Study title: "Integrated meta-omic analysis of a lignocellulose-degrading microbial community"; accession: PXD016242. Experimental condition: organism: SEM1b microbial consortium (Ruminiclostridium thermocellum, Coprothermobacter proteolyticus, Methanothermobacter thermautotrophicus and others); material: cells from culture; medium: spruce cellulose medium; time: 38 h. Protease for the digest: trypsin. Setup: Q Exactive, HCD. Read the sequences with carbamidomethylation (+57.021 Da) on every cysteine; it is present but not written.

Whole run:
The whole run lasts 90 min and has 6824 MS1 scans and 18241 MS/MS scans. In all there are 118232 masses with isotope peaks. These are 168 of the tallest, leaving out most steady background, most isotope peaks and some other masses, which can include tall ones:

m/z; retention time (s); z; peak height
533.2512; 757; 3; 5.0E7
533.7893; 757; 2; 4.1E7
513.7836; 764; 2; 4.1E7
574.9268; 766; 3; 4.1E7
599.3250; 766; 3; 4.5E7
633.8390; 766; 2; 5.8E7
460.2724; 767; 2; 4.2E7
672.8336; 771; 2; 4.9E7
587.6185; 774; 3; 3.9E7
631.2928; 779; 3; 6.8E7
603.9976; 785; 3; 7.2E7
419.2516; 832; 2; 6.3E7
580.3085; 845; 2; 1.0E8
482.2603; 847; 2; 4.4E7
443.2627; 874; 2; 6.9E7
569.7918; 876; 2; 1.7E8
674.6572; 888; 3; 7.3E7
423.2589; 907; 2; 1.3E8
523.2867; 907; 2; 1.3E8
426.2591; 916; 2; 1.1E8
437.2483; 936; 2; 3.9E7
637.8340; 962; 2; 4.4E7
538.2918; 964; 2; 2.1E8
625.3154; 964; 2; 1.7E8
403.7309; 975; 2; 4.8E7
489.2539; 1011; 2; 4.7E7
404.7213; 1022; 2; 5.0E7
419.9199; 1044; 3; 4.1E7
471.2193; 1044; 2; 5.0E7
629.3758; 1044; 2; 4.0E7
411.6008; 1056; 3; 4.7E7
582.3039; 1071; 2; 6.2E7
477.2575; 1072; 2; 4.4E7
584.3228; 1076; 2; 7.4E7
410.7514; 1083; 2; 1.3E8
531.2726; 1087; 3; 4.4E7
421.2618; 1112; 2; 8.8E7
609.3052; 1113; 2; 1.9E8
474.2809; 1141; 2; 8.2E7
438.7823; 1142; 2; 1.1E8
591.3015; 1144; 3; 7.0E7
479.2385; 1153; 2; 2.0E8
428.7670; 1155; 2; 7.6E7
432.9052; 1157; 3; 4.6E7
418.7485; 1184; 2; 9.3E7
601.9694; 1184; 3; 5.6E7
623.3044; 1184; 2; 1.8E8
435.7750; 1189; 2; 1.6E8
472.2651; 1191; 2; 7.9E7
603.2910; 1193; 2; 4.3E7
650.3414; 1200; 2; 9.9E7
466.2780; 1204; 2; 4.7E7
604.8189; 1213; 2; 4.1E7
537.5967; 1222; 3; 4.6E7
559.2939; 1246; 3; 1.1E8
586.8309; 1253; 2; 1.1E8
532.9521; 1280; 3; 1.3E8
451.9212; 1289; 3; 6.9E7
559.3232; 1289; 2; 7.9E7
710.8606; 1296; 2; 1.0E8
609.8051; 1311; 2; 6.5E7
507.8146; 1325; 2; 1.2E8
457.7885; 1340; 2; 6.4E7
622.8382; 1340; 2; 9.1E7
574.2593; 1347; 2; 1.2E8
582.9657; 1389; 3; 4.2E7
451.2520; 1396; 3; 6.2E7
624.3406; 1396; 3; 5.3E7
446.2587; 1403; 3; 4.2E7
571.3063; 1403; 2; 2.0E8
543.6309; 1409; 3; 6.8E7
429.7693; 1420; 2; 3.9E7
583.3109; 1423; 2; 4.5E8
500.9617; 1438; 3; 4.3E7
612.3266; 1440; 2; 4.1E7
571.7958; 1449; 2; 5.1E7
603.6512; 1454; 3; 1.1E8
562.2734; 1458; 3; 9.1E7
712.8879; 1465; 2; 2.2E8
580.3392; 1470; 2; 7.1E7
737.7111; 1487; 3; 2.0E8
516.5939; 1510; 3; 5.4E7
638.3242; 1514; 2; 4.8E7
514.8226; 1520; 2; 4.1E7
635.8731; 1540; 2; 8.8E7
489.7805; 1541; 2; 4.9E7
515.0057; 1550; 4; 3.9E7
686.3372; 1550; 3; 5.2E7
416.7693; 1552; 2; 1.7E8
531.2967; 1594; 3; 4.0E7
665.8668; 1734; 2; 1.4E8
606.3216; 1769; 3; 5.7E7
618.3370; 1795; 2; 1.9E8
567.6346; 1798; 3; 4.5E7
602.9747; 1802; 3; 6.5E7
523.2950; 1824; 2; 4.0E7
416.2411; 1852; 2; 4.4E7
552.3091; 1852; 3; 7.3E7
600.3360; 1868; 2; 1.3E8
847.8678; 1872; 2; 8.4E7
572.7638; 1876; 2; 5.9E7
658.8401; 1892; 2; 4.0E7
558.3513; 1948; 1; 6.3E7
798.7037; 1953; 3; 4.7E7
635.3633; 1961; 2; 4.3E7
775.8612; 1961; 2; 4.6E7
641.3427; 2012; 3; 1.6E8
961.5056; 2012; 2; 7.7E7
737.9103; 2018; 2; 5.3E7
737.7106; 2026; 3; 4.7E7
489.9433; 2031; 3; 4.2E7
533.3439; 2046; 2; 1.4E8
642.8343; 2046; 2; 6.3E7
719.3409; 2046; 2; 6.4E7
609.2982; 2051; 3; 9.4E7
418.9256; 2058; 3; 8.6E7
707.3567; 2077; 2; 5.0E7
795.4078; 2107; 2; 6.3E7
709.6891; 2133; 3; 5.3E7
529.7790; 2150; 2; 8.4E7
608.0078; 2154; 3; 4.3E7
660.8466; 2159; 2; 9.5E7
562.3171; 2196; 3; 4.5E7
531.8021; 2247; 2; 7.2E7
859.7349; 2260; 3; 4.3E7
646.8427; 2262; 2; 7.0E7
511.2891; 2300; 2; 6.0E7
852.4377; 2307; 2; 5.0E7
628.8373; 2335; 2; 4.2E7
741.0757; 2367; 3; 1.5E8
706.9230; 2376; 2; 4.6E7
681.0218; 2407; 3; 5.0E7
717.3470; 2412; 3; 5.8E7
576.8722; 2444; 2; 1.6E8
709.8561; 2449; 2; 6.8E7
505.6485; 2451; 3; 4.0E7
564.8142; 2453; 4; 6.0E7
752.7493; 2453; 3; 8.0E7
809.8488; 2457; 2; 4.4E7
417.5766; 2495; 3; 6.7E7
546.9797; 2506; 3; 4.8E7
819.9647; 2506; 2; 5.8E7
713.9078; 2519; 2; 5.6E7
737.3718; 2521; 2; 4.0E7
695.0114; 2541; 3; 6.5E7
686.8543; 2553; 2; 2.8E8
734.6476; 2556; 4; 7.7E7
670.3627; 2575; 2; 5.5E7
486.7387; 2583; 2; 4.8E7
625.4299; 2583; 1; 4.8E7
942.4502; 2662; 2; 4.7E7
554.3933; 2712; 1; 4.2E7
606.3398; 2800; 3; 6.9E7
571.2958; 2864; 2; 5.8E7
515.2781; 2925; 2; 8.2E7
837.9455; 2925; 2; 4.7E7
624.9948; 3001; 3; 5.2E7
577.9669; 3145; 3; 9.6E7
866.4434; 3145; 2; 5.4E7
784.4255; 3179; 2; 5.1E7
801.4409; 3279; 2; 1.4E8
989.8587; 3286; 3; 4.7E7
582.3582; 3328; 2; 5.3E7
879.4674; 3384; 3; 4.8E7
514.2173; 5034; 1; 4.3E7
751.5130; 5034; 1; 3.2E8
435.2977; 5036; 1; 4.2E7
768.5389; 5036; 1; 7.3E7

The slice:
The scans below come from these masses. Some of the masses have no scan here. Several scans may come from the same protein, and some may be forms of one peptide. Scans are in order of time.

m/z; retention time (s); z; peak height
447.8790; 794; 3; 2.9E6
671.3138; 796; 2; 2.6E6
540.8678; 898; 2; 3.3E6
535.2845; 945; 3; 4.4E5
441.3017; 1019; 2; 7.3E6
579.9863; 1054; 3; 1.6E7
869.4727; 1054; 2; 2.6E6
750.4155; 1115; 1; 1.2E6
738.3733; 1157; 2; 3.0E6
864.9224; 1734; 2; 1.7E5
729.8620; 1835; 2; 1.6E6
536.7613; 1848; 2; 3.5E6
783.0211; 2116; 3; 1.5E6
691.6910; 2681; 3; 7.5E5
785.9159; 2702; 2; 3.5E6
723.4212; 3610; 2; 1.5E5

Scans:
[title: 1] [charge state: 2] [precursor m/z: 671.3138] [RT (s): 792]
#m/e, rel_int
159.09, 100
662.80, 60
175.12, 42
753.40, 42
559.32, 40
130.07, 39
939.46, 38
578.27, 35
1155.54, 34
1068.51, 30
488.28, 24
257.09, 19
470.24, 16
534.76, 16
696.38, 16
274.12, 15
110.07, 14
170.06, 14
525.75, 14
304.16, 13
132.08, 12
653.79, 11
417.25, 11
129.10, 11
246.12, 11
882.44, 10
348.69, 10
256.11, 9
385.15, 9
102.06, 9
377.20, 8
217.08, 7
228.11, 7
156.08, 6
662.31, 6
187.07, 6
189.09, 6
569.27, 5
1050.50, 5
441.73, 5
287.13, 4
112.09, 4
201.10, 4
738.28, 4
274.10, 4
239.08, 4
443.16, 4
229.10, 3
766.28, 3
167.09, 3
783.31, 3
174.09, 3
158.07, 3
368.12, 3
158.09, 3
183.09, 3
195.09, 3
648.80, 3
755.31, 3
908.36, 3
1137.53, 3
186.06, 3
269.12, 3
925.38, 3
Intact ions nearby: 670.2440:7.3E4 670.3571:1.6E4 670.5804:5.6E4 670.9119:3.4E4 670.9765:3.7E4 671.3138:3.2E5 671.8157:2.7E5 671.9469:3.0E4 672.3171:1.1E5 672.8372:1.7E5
What each peak is: Imm-E 102.06, Imm-H 110.07, Imm-R-NH3 112.09, y1-NH3+ 158.09, Imm-W 159.09, internal-GH-CO 167.09, y1+ 175.12, internal-EG 187.07, internal-SE-CO 189.09, internal-GH 195.09, internal-SE 217.08, a2+ 246.12, b2-H2O+ 256.11, internal-SEG 274.10, b2+ 274.12, y2-NH3+ 287.13, y2+ 304.16, y6++ 348.69, y7++ 377.20, b3-H2O+ 385.15, y3+ 417.25, y8++ 441.73, y9++ 470.24, y4+ 488.28, y10-H2O++ 525.75, y10++ 534.76, y5+ 559.32, y11-H2O++ 569.27, y11++ 578.27, prec-H2O++ 662.31, prec-NH3++ 662.80, y6+ 696.38, y7+ 753.40, a7+ 755.31, b7+ 783.31, y8+ 882.44, b9+ 925.38, y9+ 939.46, y10-H2O+ 1050.50, y10+ 1068.51, y11-H2O+ 1137.53, y11+ 1155.54
Call: WSEGEGHAAIER (confidence 99%)
Source protein: Putative creatinine amidohydrolase (Cst_c10320, L7VIX2, Thermoclostridium stercorarium)

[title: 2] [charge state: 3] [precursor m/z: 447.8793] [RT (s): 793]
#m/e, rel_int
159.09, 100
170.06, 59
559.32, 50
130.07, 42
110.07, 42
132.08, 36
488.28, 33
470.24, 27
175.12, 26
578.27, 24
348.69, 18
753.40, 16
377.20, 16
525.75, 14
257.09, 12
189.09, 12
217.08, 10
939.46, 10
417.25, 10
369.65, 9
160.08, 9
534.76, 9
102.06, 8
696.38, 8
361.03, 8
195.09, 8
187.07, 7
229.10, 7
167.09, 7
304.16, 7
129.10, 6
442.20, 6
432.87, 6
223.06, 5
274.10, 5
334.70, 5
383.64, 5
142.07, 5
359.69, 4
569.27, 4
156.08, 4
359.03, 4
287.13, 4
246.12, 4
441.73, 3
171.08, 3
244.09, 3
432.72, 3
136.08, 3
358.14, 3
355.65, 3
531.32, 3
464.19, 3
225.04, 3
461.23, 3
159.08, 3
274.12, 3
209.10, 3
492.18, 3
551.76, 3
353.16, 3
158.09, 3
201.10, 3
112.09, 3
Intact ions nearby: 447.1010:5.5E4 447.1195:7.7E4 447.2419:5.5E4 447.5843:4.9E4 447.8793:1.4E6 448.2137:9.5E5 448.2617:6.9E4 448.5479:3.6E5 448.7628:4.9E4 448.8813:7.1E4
Same neutral mass as scan 1, at another charge and at about the same time. Recurring here: that scan's y6++, y7+, y7++, y8++, y9+, y9++, y10++ and y11++.
What each peak is: Imm-E 102.06, Imm-H 110.07, Imm-R-NH3 112.09, y1-NH3+ 158.09, internal-EG-CO 159.08, Imm-W 159.09, internal-GH-CO 167.09, y1+ 175.12, internal-EG 187.07, internal-SE-CO 189.09, internal-GH 195.09, internal-HA 209.10, internal-SE 217.08, internal-GEG 244.09, a2+ 246.12, internal-SEG 274.10, b2+ 274.12, y2-NH3+ 287.13, y2+ 304.16, y6++ 348.69, y7++ 377.20, y3+ 417.25, y8-H2O++ 432.72, y8++ 441.73, prec-NH3+++ 442.20, y9-H2O++ 461.23, y9++ 470.24, y4+ 488.28, y10-H2O++ 525.75, y10++ 534.76, y5+ 559.32, y11-H2O++ 569.27, y11++ 578.27, y6+ 696.38, y7+ 753.40, y9+ 939.46
Call: WSEGEGHAAIER (confidence 99%)
Source protein: Putative creatinine amidohydrolase (Cst_c10320, L7VIX2, Thermoclostridium stercorarium)

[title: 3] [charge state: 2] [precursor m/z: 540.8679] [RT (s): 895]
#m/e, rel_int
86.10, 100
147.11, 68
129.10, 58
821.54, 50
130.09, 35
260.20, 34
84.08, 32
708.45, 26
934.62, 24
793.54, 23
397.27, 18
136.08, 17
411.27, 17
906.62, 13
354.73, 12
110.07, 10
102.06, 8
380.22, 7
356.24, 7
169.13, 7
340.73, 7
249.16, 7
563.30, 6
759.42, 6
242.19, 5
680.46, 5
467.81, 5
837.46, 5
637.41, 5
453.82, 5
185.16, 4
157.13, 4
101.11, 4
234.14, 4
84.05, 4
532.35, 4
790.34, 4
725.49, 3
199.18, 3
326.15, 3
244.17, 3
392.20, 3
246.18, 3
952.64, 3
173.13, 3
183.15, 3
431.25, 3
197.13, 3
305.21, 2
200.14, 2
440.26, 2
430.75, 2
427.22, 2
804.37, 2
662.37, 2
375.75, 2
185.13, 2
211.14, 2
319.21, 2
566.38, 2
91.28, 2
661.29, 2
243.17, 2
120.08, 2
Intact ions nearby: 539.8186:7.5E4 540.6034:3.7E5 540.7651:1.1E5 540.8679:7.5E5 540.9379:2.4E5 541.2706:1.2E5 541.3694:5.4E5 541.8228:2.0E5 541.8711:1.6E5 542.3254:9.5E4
What each peak is: Imm-K-NH3 84.08, Imm-L/I 86.10, Imm-K 101.11, y1-H2O+ 129.10, y1-NH3+ 130.09, y1+ 147.11, internal-IA-CO 157.13, internal-PI-CO 183.15, internal-IA 185.13, b2+ 200.14, internal-PI 211.14, y2-H2O+ 242.19, y2-NH3+ 243.17, y2+ 260.20, b6++ 319.21, b7++ 354.73, b3+ 356.24, b8++ 411.27, b9++ 467.81, prec-NH3++ 532.35, b5+ 566.38, b6+ 637.41, a7+ 680.46, b7+ 708.45, y7+ 725.49, a8+ 793.54, b8+ 821.54, a9+ 906.62, b9+ 934.62
Call: AKRPIAAILK (confidence 99%)
Source protein: Putative creatinine amidohydrolase (Cst_c10320, L7VIX2, Thermoclostridium stercorarium)

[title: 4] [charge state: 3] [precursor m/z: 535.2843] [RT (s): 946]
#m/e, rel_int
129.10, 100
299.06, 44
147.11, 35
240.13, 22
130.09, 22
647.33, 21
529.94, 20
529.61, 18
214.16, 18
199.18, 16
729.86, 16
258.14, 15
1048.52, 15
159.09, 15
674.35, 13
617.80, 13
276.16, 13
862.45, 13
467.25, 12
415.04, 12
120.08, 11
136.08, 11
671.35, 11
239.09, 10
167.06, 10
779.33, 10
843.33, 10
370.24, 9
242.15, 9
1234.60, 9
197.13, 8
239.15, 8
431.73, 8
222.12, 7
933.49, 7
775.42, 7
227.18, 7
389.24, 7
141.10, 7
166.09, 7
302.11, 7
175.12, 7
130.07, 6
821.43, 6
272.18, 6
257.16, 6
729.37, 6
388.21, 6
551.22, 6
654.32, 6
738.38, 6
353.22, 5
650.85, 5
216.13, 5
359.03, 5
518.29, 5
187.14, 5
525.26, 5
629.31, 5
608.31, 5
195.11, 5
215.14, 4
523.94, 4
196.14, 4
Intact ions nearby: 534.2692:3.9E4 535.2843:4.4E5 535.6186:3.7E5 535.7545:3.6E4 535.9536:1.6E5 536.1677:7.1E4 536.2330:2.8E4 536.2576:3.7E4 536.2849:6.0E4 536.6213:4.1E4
What each peak is: b2-H2O++ 120.08, y1-H2O+ 129.10, y1-NH3+ 130.09, y1+ 147.11, Imm-W 159.09, internal-QI-CO 214.16, internal-SK 216.13, b2-H2O+ 239.15, b2-NH3+ 240.13, internal-QI 242.15, b2+ 257.16, y2-H2O+ 258.14, y2+ 276.16, internal-WD 302.11, b3-NH3+ 353.22, b3+ 370.24, y6++ 388.21, y3+ 389.24, y7++ 431.73, y8++ 467.25, y4+ 518.29, prec-NH3+++ 529.61, prec-NH3+++ isotope 529.94, b10++ 608.31, y10++ 617.80, y5-H2O+ 629.31, y5+ 647.33, b5-NH3+ 654.32, b5+ 671.35, y11++ 674.35, b12++ 729.37, y12-NH3++ 729.86, y12++ 738.38, y6+ 775.42, y7+ 862.45, y8+ 933.49, y9+ 1048.52, y10+ 1234.60
Call: KQIWDASKEEIEK (confidence 99%)
Source protein: Putative creatinine amidohydrolase (Cst_c10320, L7VIX2, Thermoclostridium stercorarium)

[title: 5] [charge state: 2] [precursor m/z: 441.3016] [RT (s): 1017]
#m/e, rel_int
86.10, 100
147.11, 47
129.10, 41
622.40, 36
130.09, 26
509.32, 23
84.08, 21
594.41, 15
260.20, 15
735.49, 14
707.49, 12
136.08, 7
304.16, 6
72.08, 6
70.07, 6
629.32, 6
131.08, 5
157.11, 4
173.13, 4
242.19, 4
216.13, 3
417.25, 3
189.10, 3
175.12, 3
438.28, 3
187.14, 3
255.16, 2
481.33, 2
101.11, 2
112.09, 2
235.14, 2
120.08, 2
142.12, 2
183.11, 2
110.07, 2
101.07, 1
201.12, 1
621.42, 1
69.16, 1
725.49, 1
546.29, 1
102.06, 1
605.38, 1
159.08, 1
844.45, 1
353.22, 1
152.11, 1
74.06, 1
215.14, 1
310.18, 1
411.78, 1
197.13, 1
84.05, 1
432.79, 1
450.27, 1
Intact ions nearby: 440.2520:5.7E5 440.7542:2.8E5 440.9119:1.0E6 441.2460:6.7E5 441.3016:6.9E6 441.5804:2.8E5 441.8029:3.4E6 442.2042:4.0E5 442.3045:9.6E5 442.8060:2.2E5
Compared with scan 3, the neutral mass is about 199.13 Da lighter. Recurring here: scan 3's y1+, y2+ and y7+. Shifted by that mass, divided by the ion's charge: scan 3's b6+ to 438.28 (b4+ here), b7+ to 509.32 (b5+ here), b7++ to 255.16 (b5++ here), b8+ to 622.40 (b6+ here), b9+ to 735.49 (b7+ here).
What each peak is: Imm-P 70.07, Imm-K-NH3 84.08, Imm-L/I 86.10, Imm-K 101.11, Imm-R-NH3 112.09, y1-H2O+ 129.10, y1-NH3+ 130.09, y1+ 147.11, y2-H2O+ 242.19, b5++ 255.16, y2+ 260.20, internal-PIAA 353.22, prec-NH3++ 432.79, b4+ 438.28, a5+ 481.33, b5+ 509.32, a6+ 594.41, b6-NH3+ 605.38, b6+ 622.40, a7+ 707.49, y7+ 725.49, b7+ 735.49
Call: RPIAAILK (confidence 99%)
Source protein: Putative creatinine amidohydrolase (Cst_c10320, L7VIX2, Thermoclostridium stercorarium)

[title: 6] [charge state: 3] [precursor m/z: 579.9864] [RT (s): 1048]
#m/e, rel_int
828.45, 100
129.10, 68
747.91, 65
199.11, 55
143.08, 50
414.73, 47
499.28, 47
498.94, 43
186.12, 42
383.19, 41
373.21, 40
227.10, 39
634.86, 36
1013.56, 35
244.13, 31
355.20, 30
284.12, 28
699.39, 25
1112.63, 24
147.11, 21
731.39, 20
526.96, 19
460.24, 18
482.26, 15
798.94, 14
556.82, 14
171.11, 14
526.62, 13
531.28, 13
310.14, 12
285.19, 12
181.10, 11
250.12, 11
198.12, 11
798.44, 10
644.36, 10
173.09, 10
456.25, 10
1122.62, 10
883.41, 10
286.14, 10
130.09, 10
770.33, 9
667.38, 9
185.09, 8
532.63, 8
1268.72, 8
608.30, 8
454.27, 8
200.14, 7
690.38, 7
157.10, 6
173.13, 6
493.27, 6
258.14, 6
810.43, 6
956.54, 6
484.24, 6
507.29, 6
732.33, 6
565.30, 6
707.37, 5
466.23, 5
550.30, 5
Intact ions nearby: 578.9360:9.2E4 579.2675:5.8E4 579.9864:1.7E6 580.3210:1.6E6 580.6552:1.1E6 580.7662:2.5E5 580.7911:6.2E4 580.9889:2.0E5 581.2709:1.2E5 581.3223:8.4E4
What each peak is: y1-H2O+ 129.10, y1-NH3+ 130.09, b2+ 143.08, y1+ 147.11, internal-GV 157.10, internal-TP-CO 171.11, internal-AT 173.09, internal-TP-H2O 181.10, internal-PS 185.09, internal-GK 186.12, internal-TP 199.11, internal-PQ[Deamidated] 227.10, b3+ 244.13, y2-H2O+ 258.14, internal-PQ[Deamidated]G 284.12, internal-VGK 285.19, internal-Q[Deamidated]GV 286.14, y3-H2O+ 355.20, y3+ 373.21, internal-PQ[Deamidated]GV 383.19, y8++ 414.73, internal-PSLAS 456.25, y4+ 460.24, internal-PQ[Deamidated]GVV 482.26, y15+++ 498.94, y15+++ isotope 499.28, y10++ 507.29, y5+ 531.28, y16+++ 532.63, y11++ 556.82, b7-H2O+ 608.30, y13++ 634.86, y6+ 644.36, y14-H2O++ 690.38, y14++ 699.39, b8-H2O+ 707.37, y7+ 731.39, y15++ 747.91, y16++ 798.44, y16++ isotope 798.94, y8-H2O+ 810.43, y8+ 828.45, y9+ 956.54, y10+ 1013.56, y11+ 1112.63, y13+ 1268.72
Call: AATPQ[Deamidated]GVVGKPSLASPEK (confidence 99%)
Source protein: Putative creatinine amidohydrolase (Cst_c10320, L7VIX2, Thermoclostridium stercorarium)

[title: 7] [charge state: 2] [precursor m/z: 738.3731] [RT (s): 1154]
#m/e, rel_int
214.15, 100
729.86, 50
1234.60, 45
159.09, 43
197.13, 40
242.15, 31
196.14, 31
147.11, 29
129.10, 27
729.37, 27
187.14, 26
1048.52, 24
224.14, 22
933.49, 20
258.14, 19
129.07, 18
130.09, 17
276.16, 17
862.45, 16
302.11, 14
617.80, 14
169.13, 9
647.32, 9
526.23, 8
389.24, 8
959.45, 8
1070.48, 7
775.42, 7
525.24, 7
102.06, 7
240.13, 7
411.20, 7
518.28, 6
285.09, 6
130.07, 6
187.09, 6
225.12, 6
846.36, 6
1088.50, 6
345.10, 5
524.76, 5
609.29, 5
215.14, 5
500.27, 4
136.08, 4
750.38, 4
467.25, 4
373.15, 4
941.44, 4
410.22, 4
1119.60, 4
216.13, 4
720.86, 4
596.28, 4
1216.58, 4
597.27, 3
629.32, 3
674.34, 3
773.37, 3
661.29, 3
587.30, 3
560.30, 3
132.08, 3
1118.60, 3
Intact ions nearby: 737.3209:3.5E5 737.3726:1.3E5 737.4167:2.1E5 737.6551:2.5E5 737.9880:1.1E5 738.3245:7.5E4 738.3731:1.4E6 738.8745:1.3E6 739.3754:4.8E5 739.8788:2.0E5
Compared with scan 4, the neutral mass is about 128.10 Da lighter. The peaks in common include scan 4's y6+, y7+, y8+, y8++, y9+, y10+, y10++ and y11++. Moved by the same mass: scan 4's b3+ to 242.15 (b2+ here).
What each peak is: Imm-E 102.06, y1-H2O+ 129.10, y1-NH3+ 130.09, y1+ 147.11, Imm-W 159.09, a2+ 214.15, internal-SK 216.13, b2-H2O+ 224.14, b2-NH3+ 225.12, b2+ 242.15, y2-H2O+ 258.14, y2+ 276.16, internal-WD 302.11, internal-WDA 373.15, y3+ 389.24, b3-H2O+ 410.22, b3-NH3+ 411.20, y8++ 467.25, y4-H2O+ 500.27, y4+ 518.28, y9++ 524.76, b4-H2O+ 525.24, b4-NH3+ 526.23, b5-H2O+ 596.28, b5-NH3+ 597.27, y10-NH3++ 609.29, y10++ 617.80, y5-H2O+ 629.32, y5+ 647.32, y11++ 674.34, prec-H2O++ 729.37, prec-NH3++ 729.86, y6+ 775.42, y7+ 862.45, y8+ 933.49, b8-NH3+ 941.44, y9+ 1048.52, b9-NH3+ 1070.48, y10-H2O+ 1216.58, y10+ 1234.60
Call: QIWDASKEEIEK (confidence 99%)
Source protein: Putative creatinine amidohydrolase (Cst_c10320, L7VIX2, Thermoclostridium stercorarium)

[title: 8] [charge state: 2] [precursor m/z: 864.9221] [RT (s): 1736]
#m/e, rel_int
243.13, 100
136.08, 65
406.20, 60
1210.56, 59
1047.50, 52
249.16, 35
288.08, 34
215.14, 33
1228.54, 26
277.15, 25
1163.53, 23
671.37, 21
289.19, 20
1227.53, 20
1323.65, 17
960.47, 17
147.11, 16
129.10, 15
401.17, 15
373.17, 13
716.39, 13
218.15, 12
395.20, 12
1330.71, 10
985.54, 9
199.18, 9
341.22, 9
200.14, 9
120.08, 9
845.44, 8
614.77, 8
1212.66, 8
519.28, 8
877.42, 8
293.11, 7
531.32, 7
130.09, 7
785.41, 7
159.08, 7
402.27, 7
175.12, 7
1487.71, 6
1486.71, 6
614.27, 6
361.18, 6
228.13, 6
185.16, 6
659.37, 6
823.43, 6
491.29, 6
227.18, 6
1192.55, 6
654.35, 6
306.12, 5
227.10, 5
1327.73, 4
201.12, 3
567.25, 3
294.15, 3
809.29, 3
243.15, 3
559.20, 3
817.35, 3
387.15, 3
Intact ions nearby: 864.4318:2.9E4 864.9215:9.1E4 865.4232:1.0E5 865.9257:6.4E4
What each peak is: y1-H2O+ 129.10, y1-NH3+ 130.09, Imm-Y 136.08, y1+ 147.11, y2-H2O+ 200.14, y2-NH3+ 201.12, a2+ 215.14, y2+ 218.15, b2+ 243.13, internal-YL-CO 249.16, internal-YL 277.15, y3+ 289.19, internal-EY 293.11, y4+ 402.27, b3+ 406.20, a4+ 491.29, b4+ 519.28, y5+ 531.32, y6+ 659.37, y8+ 845.44, y9+ 960.47, y10+ 1047.50, y11-H2O+ 1192.55, y11+ 1210.56, y12+ 1323.65, y13+ 1486.71, y13+ isotope 1487.71
Call: LEYLYSDEGQEIAAK (confidence 99%)
Source protein: Sulfate ABC transporter, periplasmic sulfate-binding protein (Cthe_2531, A3DIF4, Acetivibrio thermocellus)

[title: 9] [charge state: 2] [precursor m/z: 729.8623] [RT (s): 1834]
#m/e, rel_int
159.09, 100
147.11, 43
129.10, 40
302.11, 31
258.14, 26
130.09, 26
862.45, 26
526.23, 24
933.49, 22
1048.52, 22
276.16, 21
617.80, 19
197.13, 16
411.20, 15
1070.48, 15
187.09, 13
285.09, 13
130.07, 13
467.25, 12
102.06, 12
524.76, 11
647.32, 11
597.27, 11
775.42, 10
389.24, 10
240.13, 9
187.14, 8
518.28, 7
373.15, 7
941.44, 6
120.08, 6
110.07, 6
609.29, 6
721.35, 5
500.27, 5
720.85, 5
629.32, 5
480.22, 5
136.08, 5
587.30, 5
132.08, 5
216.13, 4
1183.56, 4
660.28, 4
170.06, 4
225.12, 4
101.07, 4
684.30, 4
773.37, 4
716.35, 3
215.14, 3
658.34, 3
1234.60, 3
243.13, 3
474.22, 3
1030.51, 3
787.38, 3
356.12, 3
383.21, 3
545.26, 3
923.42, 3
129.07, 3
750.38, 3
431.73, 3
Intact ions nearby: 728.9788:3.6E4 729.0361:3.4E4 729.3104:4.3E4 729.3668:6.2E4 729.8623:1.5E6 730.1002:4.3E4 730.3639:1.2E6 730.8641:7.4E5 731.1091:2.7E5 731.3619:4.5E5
Relative to scan 7, this peptide measures about 17.02 Da lighter. Recurring here: scan 7's y6+, y7+, y8+, y8++, y9+, y9++, y10+ and y10++. Moved by the same mass: that scan's b2+ to 225.12.
What each peak is: Imm-Q 101.07, Imm-E 102.06, y1-H2O+ 129.10, y1-NH3+ 130.09, y1+ 147.11, Imm-W 159.09, a2+ 197.13, internal-EI-CO 215.14, internal-SK 216.13, b2+ 225.12, internal-EI 243.13, y2-H2O+ 258.14, y2+ 276.16, internal-WD 302.11, internal-WDA 373.15, a3+ 383.21, y3+ 389.24, b3+ 411.20, y7++ 431.73, y8++ 467.25, internal-SKEE 474.22, y4-H2O+ 500.27, y4+ 518.28, y9++ 524.76, b4+ 526.23, b5+ 597.27, y10-NH3++ 609.29, y10++ 617.80, y5-H2O+ 629.32, y5+ 647.32, b6+ 684.30, prec-H2O++ 720.85, prec-H2O++ isotope 721.35, y6+ 775.42, y7+ 862.45, b8-H2O+ 923.42, y8+ 933.49, b8+ 941.44, y9-H2O+ 1030.51, y9+ 1048.52, b9+ 1070.48, b10+ 1183.56, y10+ 1234.60
Call: [Gln->pyro-Glu]-QIWDASKEEIEK (confidence 99%)
Source protein: Putative creatinine amidohydrolase (Cst_c10320, L7VIX2, Thermoclostridium stercorarium)

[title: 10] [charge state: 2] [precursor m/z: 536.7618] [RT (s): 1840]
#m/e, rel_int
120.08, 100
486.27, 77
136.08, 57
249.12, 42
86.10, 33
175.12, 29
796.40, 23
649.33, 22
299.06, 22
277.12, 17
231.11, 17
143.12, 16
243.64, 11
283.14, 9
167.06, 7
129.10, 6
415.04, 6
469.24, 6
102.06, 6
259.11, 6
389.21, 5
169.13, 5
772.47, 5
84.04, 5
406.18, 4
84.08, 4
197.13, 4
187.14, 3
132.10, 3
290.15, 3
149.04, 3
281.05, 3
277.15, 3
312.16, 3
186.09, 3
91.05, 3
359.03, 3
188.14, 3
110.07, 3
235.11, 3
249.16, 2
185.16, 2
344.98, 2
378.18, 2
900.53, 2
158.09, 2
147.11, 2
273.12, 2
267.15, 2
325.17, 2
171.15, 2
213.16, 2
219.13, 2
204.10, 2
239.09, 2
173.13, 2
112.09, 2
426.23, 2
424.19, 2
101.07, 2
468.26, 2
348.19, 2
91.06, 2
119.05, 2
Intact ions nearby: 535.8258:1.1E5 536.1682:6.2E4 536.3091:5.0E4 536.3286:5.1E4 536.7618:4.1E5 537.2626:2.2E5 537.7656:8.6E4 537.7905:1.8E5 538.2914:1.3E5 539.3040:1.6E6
What each peak is: Imm-E-H2O 84.04, a1+ 102.06, Imm-R-NH3 112.09, Imm-F 120.08, Imm-Y 136.08, y1-NH3+ 158.09, internal-PV-CO 169.13, y1+ 175.12, internal-PV 197.13, y4++ 243.64, a2+ 249.12, b2-H2O+ 259.11, y2-NH3+ 273.12, b2+ 277.12, y2+ 290.15, internal-PVD 312.16, y5++ 325.17, y3+ 389.21, b3-H2O+ 406.18, b3+ 424.19, y4-H2O+ 468.26, y4-NH3+ 469.24, y4+ 486.27, y5+ 649.33, y6+ 796.40
Call: EFFYPVDR (confidence 99%)
Source protein: Putative creatinine amidohydrolase (Cst_c10320, L7VIX2, Thermoclostridium stercorarium)

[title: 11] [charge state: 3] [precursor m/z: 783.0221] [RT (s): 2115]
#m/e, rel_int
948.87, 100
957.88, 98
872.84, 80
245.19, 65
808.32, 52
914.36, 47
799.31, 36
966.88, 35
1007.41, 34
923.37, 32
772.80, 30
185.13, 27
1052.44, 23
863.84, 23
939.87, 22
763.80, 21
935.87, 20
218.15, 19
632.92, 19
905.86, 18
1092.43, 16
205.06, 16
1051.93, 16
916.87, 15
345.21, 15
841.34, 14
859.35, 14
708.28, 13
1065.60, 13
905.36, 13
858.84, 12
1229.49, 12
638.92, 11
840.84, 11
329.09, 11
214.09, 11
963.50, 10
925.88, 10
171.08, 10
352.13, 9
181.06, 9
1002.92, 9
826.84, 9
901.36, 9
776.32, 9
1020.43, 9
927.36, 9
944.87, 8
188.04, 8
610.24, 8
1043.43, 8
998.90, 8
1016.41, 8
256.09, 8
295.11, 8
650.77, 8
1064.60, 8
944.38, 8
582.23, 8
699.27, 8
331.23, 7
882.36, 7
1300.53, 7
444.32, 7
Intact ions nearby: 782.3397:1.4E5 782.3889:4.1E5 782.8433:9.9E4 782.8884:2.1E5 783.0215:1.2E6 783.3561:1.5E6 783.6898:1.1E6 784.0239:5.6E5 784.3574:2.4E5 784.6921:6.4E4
What each peak is: internal-AL 185.13, y2+ 245.19, b11++ 650.77, b12-H2O++ 699.27, b12++ 708.28, b13-H2O++ 763.80, b13++ 772.80, b14-H2O++ 799.31, b14++ 808.32, b15-H2O++ 863.84, b15++ 872.84, b16-H2O++ 914.36, b16++ 923.37, b17-H2O++ 957.88, b17++ 966.88, b18-H2O++ 1007.41, b18++ 1016.41, b19++ 1051.93, b19++ isotope 1052.44, b9+ 1092.43, b10+ 1229.49, b11+ 1300.53
Call: EDSM[Oxidation]ETHFVHADEAETSVALL (confidence 98%)
Source protein: Putative creatinine amidohydrolase (Cst_c10320, L7VIX2, Thermoclostridium stercorarium)

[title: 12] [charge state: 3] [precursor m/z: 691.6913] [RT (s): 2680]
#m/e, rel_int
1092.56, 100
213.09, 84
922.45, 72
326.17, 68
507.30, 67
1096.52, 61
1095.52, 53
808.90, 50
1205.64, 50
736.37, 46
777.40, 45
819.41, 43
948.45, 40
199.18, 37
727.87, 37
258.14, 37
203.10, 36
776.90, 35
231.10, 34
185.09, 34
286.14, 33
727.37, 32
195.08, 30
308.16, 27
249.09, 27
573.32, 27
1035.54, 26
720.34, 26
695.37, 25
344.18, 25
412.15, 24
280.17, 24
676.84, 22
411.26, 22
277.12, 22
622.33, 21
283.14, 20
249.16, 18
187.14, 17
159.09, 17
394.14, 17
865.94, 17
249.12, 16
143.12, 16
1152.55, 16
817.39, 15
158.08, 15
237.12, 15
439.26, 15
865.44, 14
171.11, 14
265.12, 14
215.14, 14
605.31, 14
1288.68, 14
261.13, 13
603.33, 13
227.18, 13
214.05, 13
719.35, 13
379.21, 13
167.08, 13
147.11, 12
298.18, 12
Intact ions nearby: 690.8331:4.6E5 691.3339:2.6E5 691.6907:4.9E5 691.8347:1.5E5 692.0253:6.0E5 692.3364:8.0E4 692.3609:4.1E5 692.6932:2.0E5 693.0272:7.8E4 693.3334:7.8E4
What each peak is: internal-LG-CO 143.12, y1+ 147.11, Imm-W 159.09, internal-LG 171.11, internal-TL-CO 187.14, internal-LI-CO 199.18, a2+ 203.10, b2-H2O+ 213.09, internal-TL 215.14, internal-LI 227.18, b2+ 231.10, internal-YT-CO 237.12, internal-TM[Oxidation] 249.09, internal-M[Oxidation]L 261.13, internal-YT 265.12, b3-H2O+ 326.17, b3+ 344.18, internal-YTM[Oxidation]-H2O 394.14, internal-YTM[Oxidation] 412.15, b4-H2O+ 439.26, y4+ 507.30, y10++ 603.33, y5+ 622.33, y11++ 676.84, y12-CH4SO++ 695.37, y6-NH3+ 719.35, y12++ 727.37, y12++ isotope 727.87, y6+ 736.37, y13-CH4SO++ 776.90, y13-CH4SO++ isotope 777.40, y13++ 808.90, y14++ 865.44, y14++ isotope 865.94, y7+ 922.45, y8+ 1035.54, y9+ 1092.56, y10+ 1205.64, y11-CH4SO+ 1288.68
Call: ETLIYTM[Oxidation]LGLWNDGFRK (confidence 99%)
Source protein: Putative creatinine amidohydrolase (Cst_c10320, L7VIX2, Thermoclostridium stercorarium)

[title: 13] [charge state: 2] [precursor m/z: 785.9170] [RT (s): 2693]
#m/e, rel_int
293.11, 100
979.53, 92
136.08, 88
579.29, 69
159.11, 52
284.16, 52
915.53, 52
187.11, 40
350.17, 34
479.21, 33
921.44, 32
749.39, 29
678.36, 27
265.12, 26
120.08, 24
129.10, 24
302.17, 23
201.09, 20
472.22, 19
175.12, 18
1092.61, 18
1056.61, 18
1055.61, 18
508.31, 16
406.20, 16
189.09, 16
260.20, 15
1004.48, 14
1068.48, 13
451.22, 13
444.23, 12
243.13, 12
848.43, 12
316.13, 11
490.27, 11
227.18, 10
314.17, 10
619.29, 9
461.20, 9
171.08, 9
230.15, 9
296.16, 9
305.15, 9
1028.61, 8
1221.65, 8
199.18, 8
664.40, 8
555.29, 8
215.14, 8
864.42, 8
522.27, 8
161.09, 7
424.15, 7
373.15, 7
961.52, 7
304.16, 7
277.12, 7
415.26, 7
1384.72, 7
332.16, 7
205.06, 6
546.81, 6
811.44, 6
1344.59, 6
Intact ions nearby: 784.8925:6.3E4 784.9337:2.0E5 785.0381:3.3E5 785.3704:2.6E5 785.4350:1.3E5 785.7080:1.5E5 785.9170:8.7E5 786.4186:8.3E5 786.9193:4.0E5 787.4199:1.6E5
What each peak is: Imm-F 120.08, Imm-Y 136.08, a2+ 159.11, b2+ 187.11, y2+ 260.20, internal-PAM[Oxidation] 316.13, b3-H2O+ 332.16, b3+ 350.17, internal-PAM[Oxidation]G 373.15, internal-YEL 406.20, b4-H2O+ 461.20, internal-PAM[Oxidation]GV 472.22, b4+ 479.21, y9++ 490.27, y4+ 508.31, y10++ 546.81, internal-PAM[Oxidation]GVF 619.29, y6+ 664.40, y7+ 811.44, y9-CH4SO+ 915.53, y9-H2O+ 961.52, y9+ 979.53, y10-CH4SO+ 1028.61, y10+ 1092.61, y11+ 1221.65, y12+ 1384.72
Call: SVYELPAM[Oxidation]GVFTKL (confidence 99%)
Source protein: Putative creatinine amidohydrolase (Cst_c10320, L7VIX2, Thermoclostridium stercorarium)

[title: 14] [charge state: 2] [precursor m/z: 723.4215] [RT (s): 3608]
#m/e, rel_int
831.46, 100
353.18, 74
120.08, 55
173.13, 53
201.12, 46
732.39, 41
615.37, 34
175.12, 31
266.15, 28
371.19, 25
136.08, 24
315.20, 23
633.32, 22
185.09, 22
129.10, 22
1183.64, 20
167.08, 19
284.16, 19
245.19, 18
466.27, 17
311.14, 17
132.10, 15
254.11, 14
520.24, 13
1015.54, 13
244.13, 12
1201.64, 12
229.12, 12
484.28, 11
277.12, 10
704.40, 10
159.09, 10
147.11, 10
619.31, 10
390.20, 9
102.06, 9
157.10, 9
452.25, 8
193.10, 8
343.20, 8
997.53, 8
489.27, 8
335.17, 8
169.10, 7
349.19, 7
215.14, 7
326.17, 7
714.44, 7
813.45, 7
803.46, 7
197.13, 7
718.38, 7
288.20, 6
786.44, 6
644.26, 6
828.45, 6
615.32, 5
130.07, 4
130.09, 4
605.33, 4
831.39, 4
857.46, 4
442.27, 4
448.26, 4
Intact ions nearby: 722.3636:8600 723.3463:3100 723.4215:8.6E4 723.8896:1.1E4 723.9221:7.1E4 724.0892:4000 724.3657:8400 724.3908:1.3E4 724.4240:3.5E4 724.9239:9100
What each peak is: Imm-E 102.06, Imm-F 120.08, y1+ 132.10, b2+ 244.13, y2+ 245.19, internal-VPS-H2O 266.15, internal-VPS 284.16, internal-PSVS 371.19, internal-FEI 390.20, internal-PSVSI 484.28, internal-FEIV 489.27, b4+ 520.24, a5+ 605.33, y6+ 615.37, b5+ 633.32, a6+ 704.40, y7+ 714.44, b6+ 732.39, a7+ 803.46, b7-H2O+ 813.45, b7+ 831.46, b9-H2O+ 997.53, b9+ 1015.54, b11-H2O+ 1183.64, b11+ 1201.64
Call: DKFEIVVPSVSIL (confidence 99%)
Source protein: Sulfate ABC transporter, periplasmic sulfate-binding protein (Cthe_2531, A3DIF4, Acetivibrio thermocellus)

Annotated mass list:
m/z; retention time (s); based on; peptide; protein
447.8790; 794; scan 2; WSEGEGHAAIER; Putative creatinine amidohydrolase (L7VIX2)
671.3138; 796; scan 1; WSEGEGHAAIER; Putative creatinine amidohydrolase (L7VIX2)
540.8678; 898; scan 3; AKRPIAAILK; Putative creatinine amidohydrolase (L7VIX2)
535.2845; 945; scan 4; KQIWDASKEEIEK; Putative creatinine amidohydrolase (L7VIX2)
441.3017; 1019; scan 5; RPIAAILK; Putative creatinine amidohydrolase (L7VIX2)
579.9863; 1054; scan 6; AATPQ[Deamidated]GVVGKPSLASPEK; Putative creatinine amidohydrolase (L7VIX2)
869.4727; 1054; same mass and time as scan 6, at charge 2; AATPQ[Deamidated]GVVGKPSLASPEK; Putative creatinine amidohydrolase (L7VIX2)
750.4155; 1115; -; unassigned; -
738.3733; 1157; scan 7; QIWDASKEEIEK; Putative creatinine amidohydrolase (L7VIX2)
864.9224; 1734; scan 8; LEYLYSDEGQEIAAK; Sulfate ABC transporter, periplasmic sulfate-binding protein (A3DIF4)
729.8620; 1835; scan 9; [Gln->pyro-Glu]-QIWDASKEEIEK; Putative creatinine amidohydrolase (L7VIX2)
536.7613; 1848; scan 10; EFFYPVDR; Putative creatinine amidohydrolase (L7VIX2)
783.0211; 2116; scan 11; EDSM[Oxidation]ETHFVHADEAETSVALL; Putative creatinine amidohydrolase (L7VIX2)
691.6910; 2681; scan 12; ETLIYTM[Oxidation]LGLWNDGFRK; Putative creatinine amidohydrolase (L7VIX2)
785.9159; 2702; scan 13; SVYELPAM[Oxidation]GVFTKL; Putative creatinine amidohydrolase (L7VIX2)
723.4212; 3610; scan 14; DKFEIVVPSVSIL; Sulfate ABC transporter, periplasmic sulfate-binding protein (A3DIF4)

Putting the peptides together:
- Scans 1, 2, 3, 4, 5, 6, 7, 9, 10, 11, 12 and 13: 10 peptides of Putative creatinine amidohydrolase (Cst_c10320, L7VIX2, Thermoclostridium stercorarium). These scans cover residues 28-40, 151-167, 208-236, 274-313 and 359-372 of its 372 residues.
- Scans 8 and 14: 2 peptides of Sulfate ABC transporter, periplasmic sulfate-binding protein (Cthe_2531, A3DIF4, Acetivibrio thermocellus). These scans cover residues 251-263 and 288-302 of its 356 residues.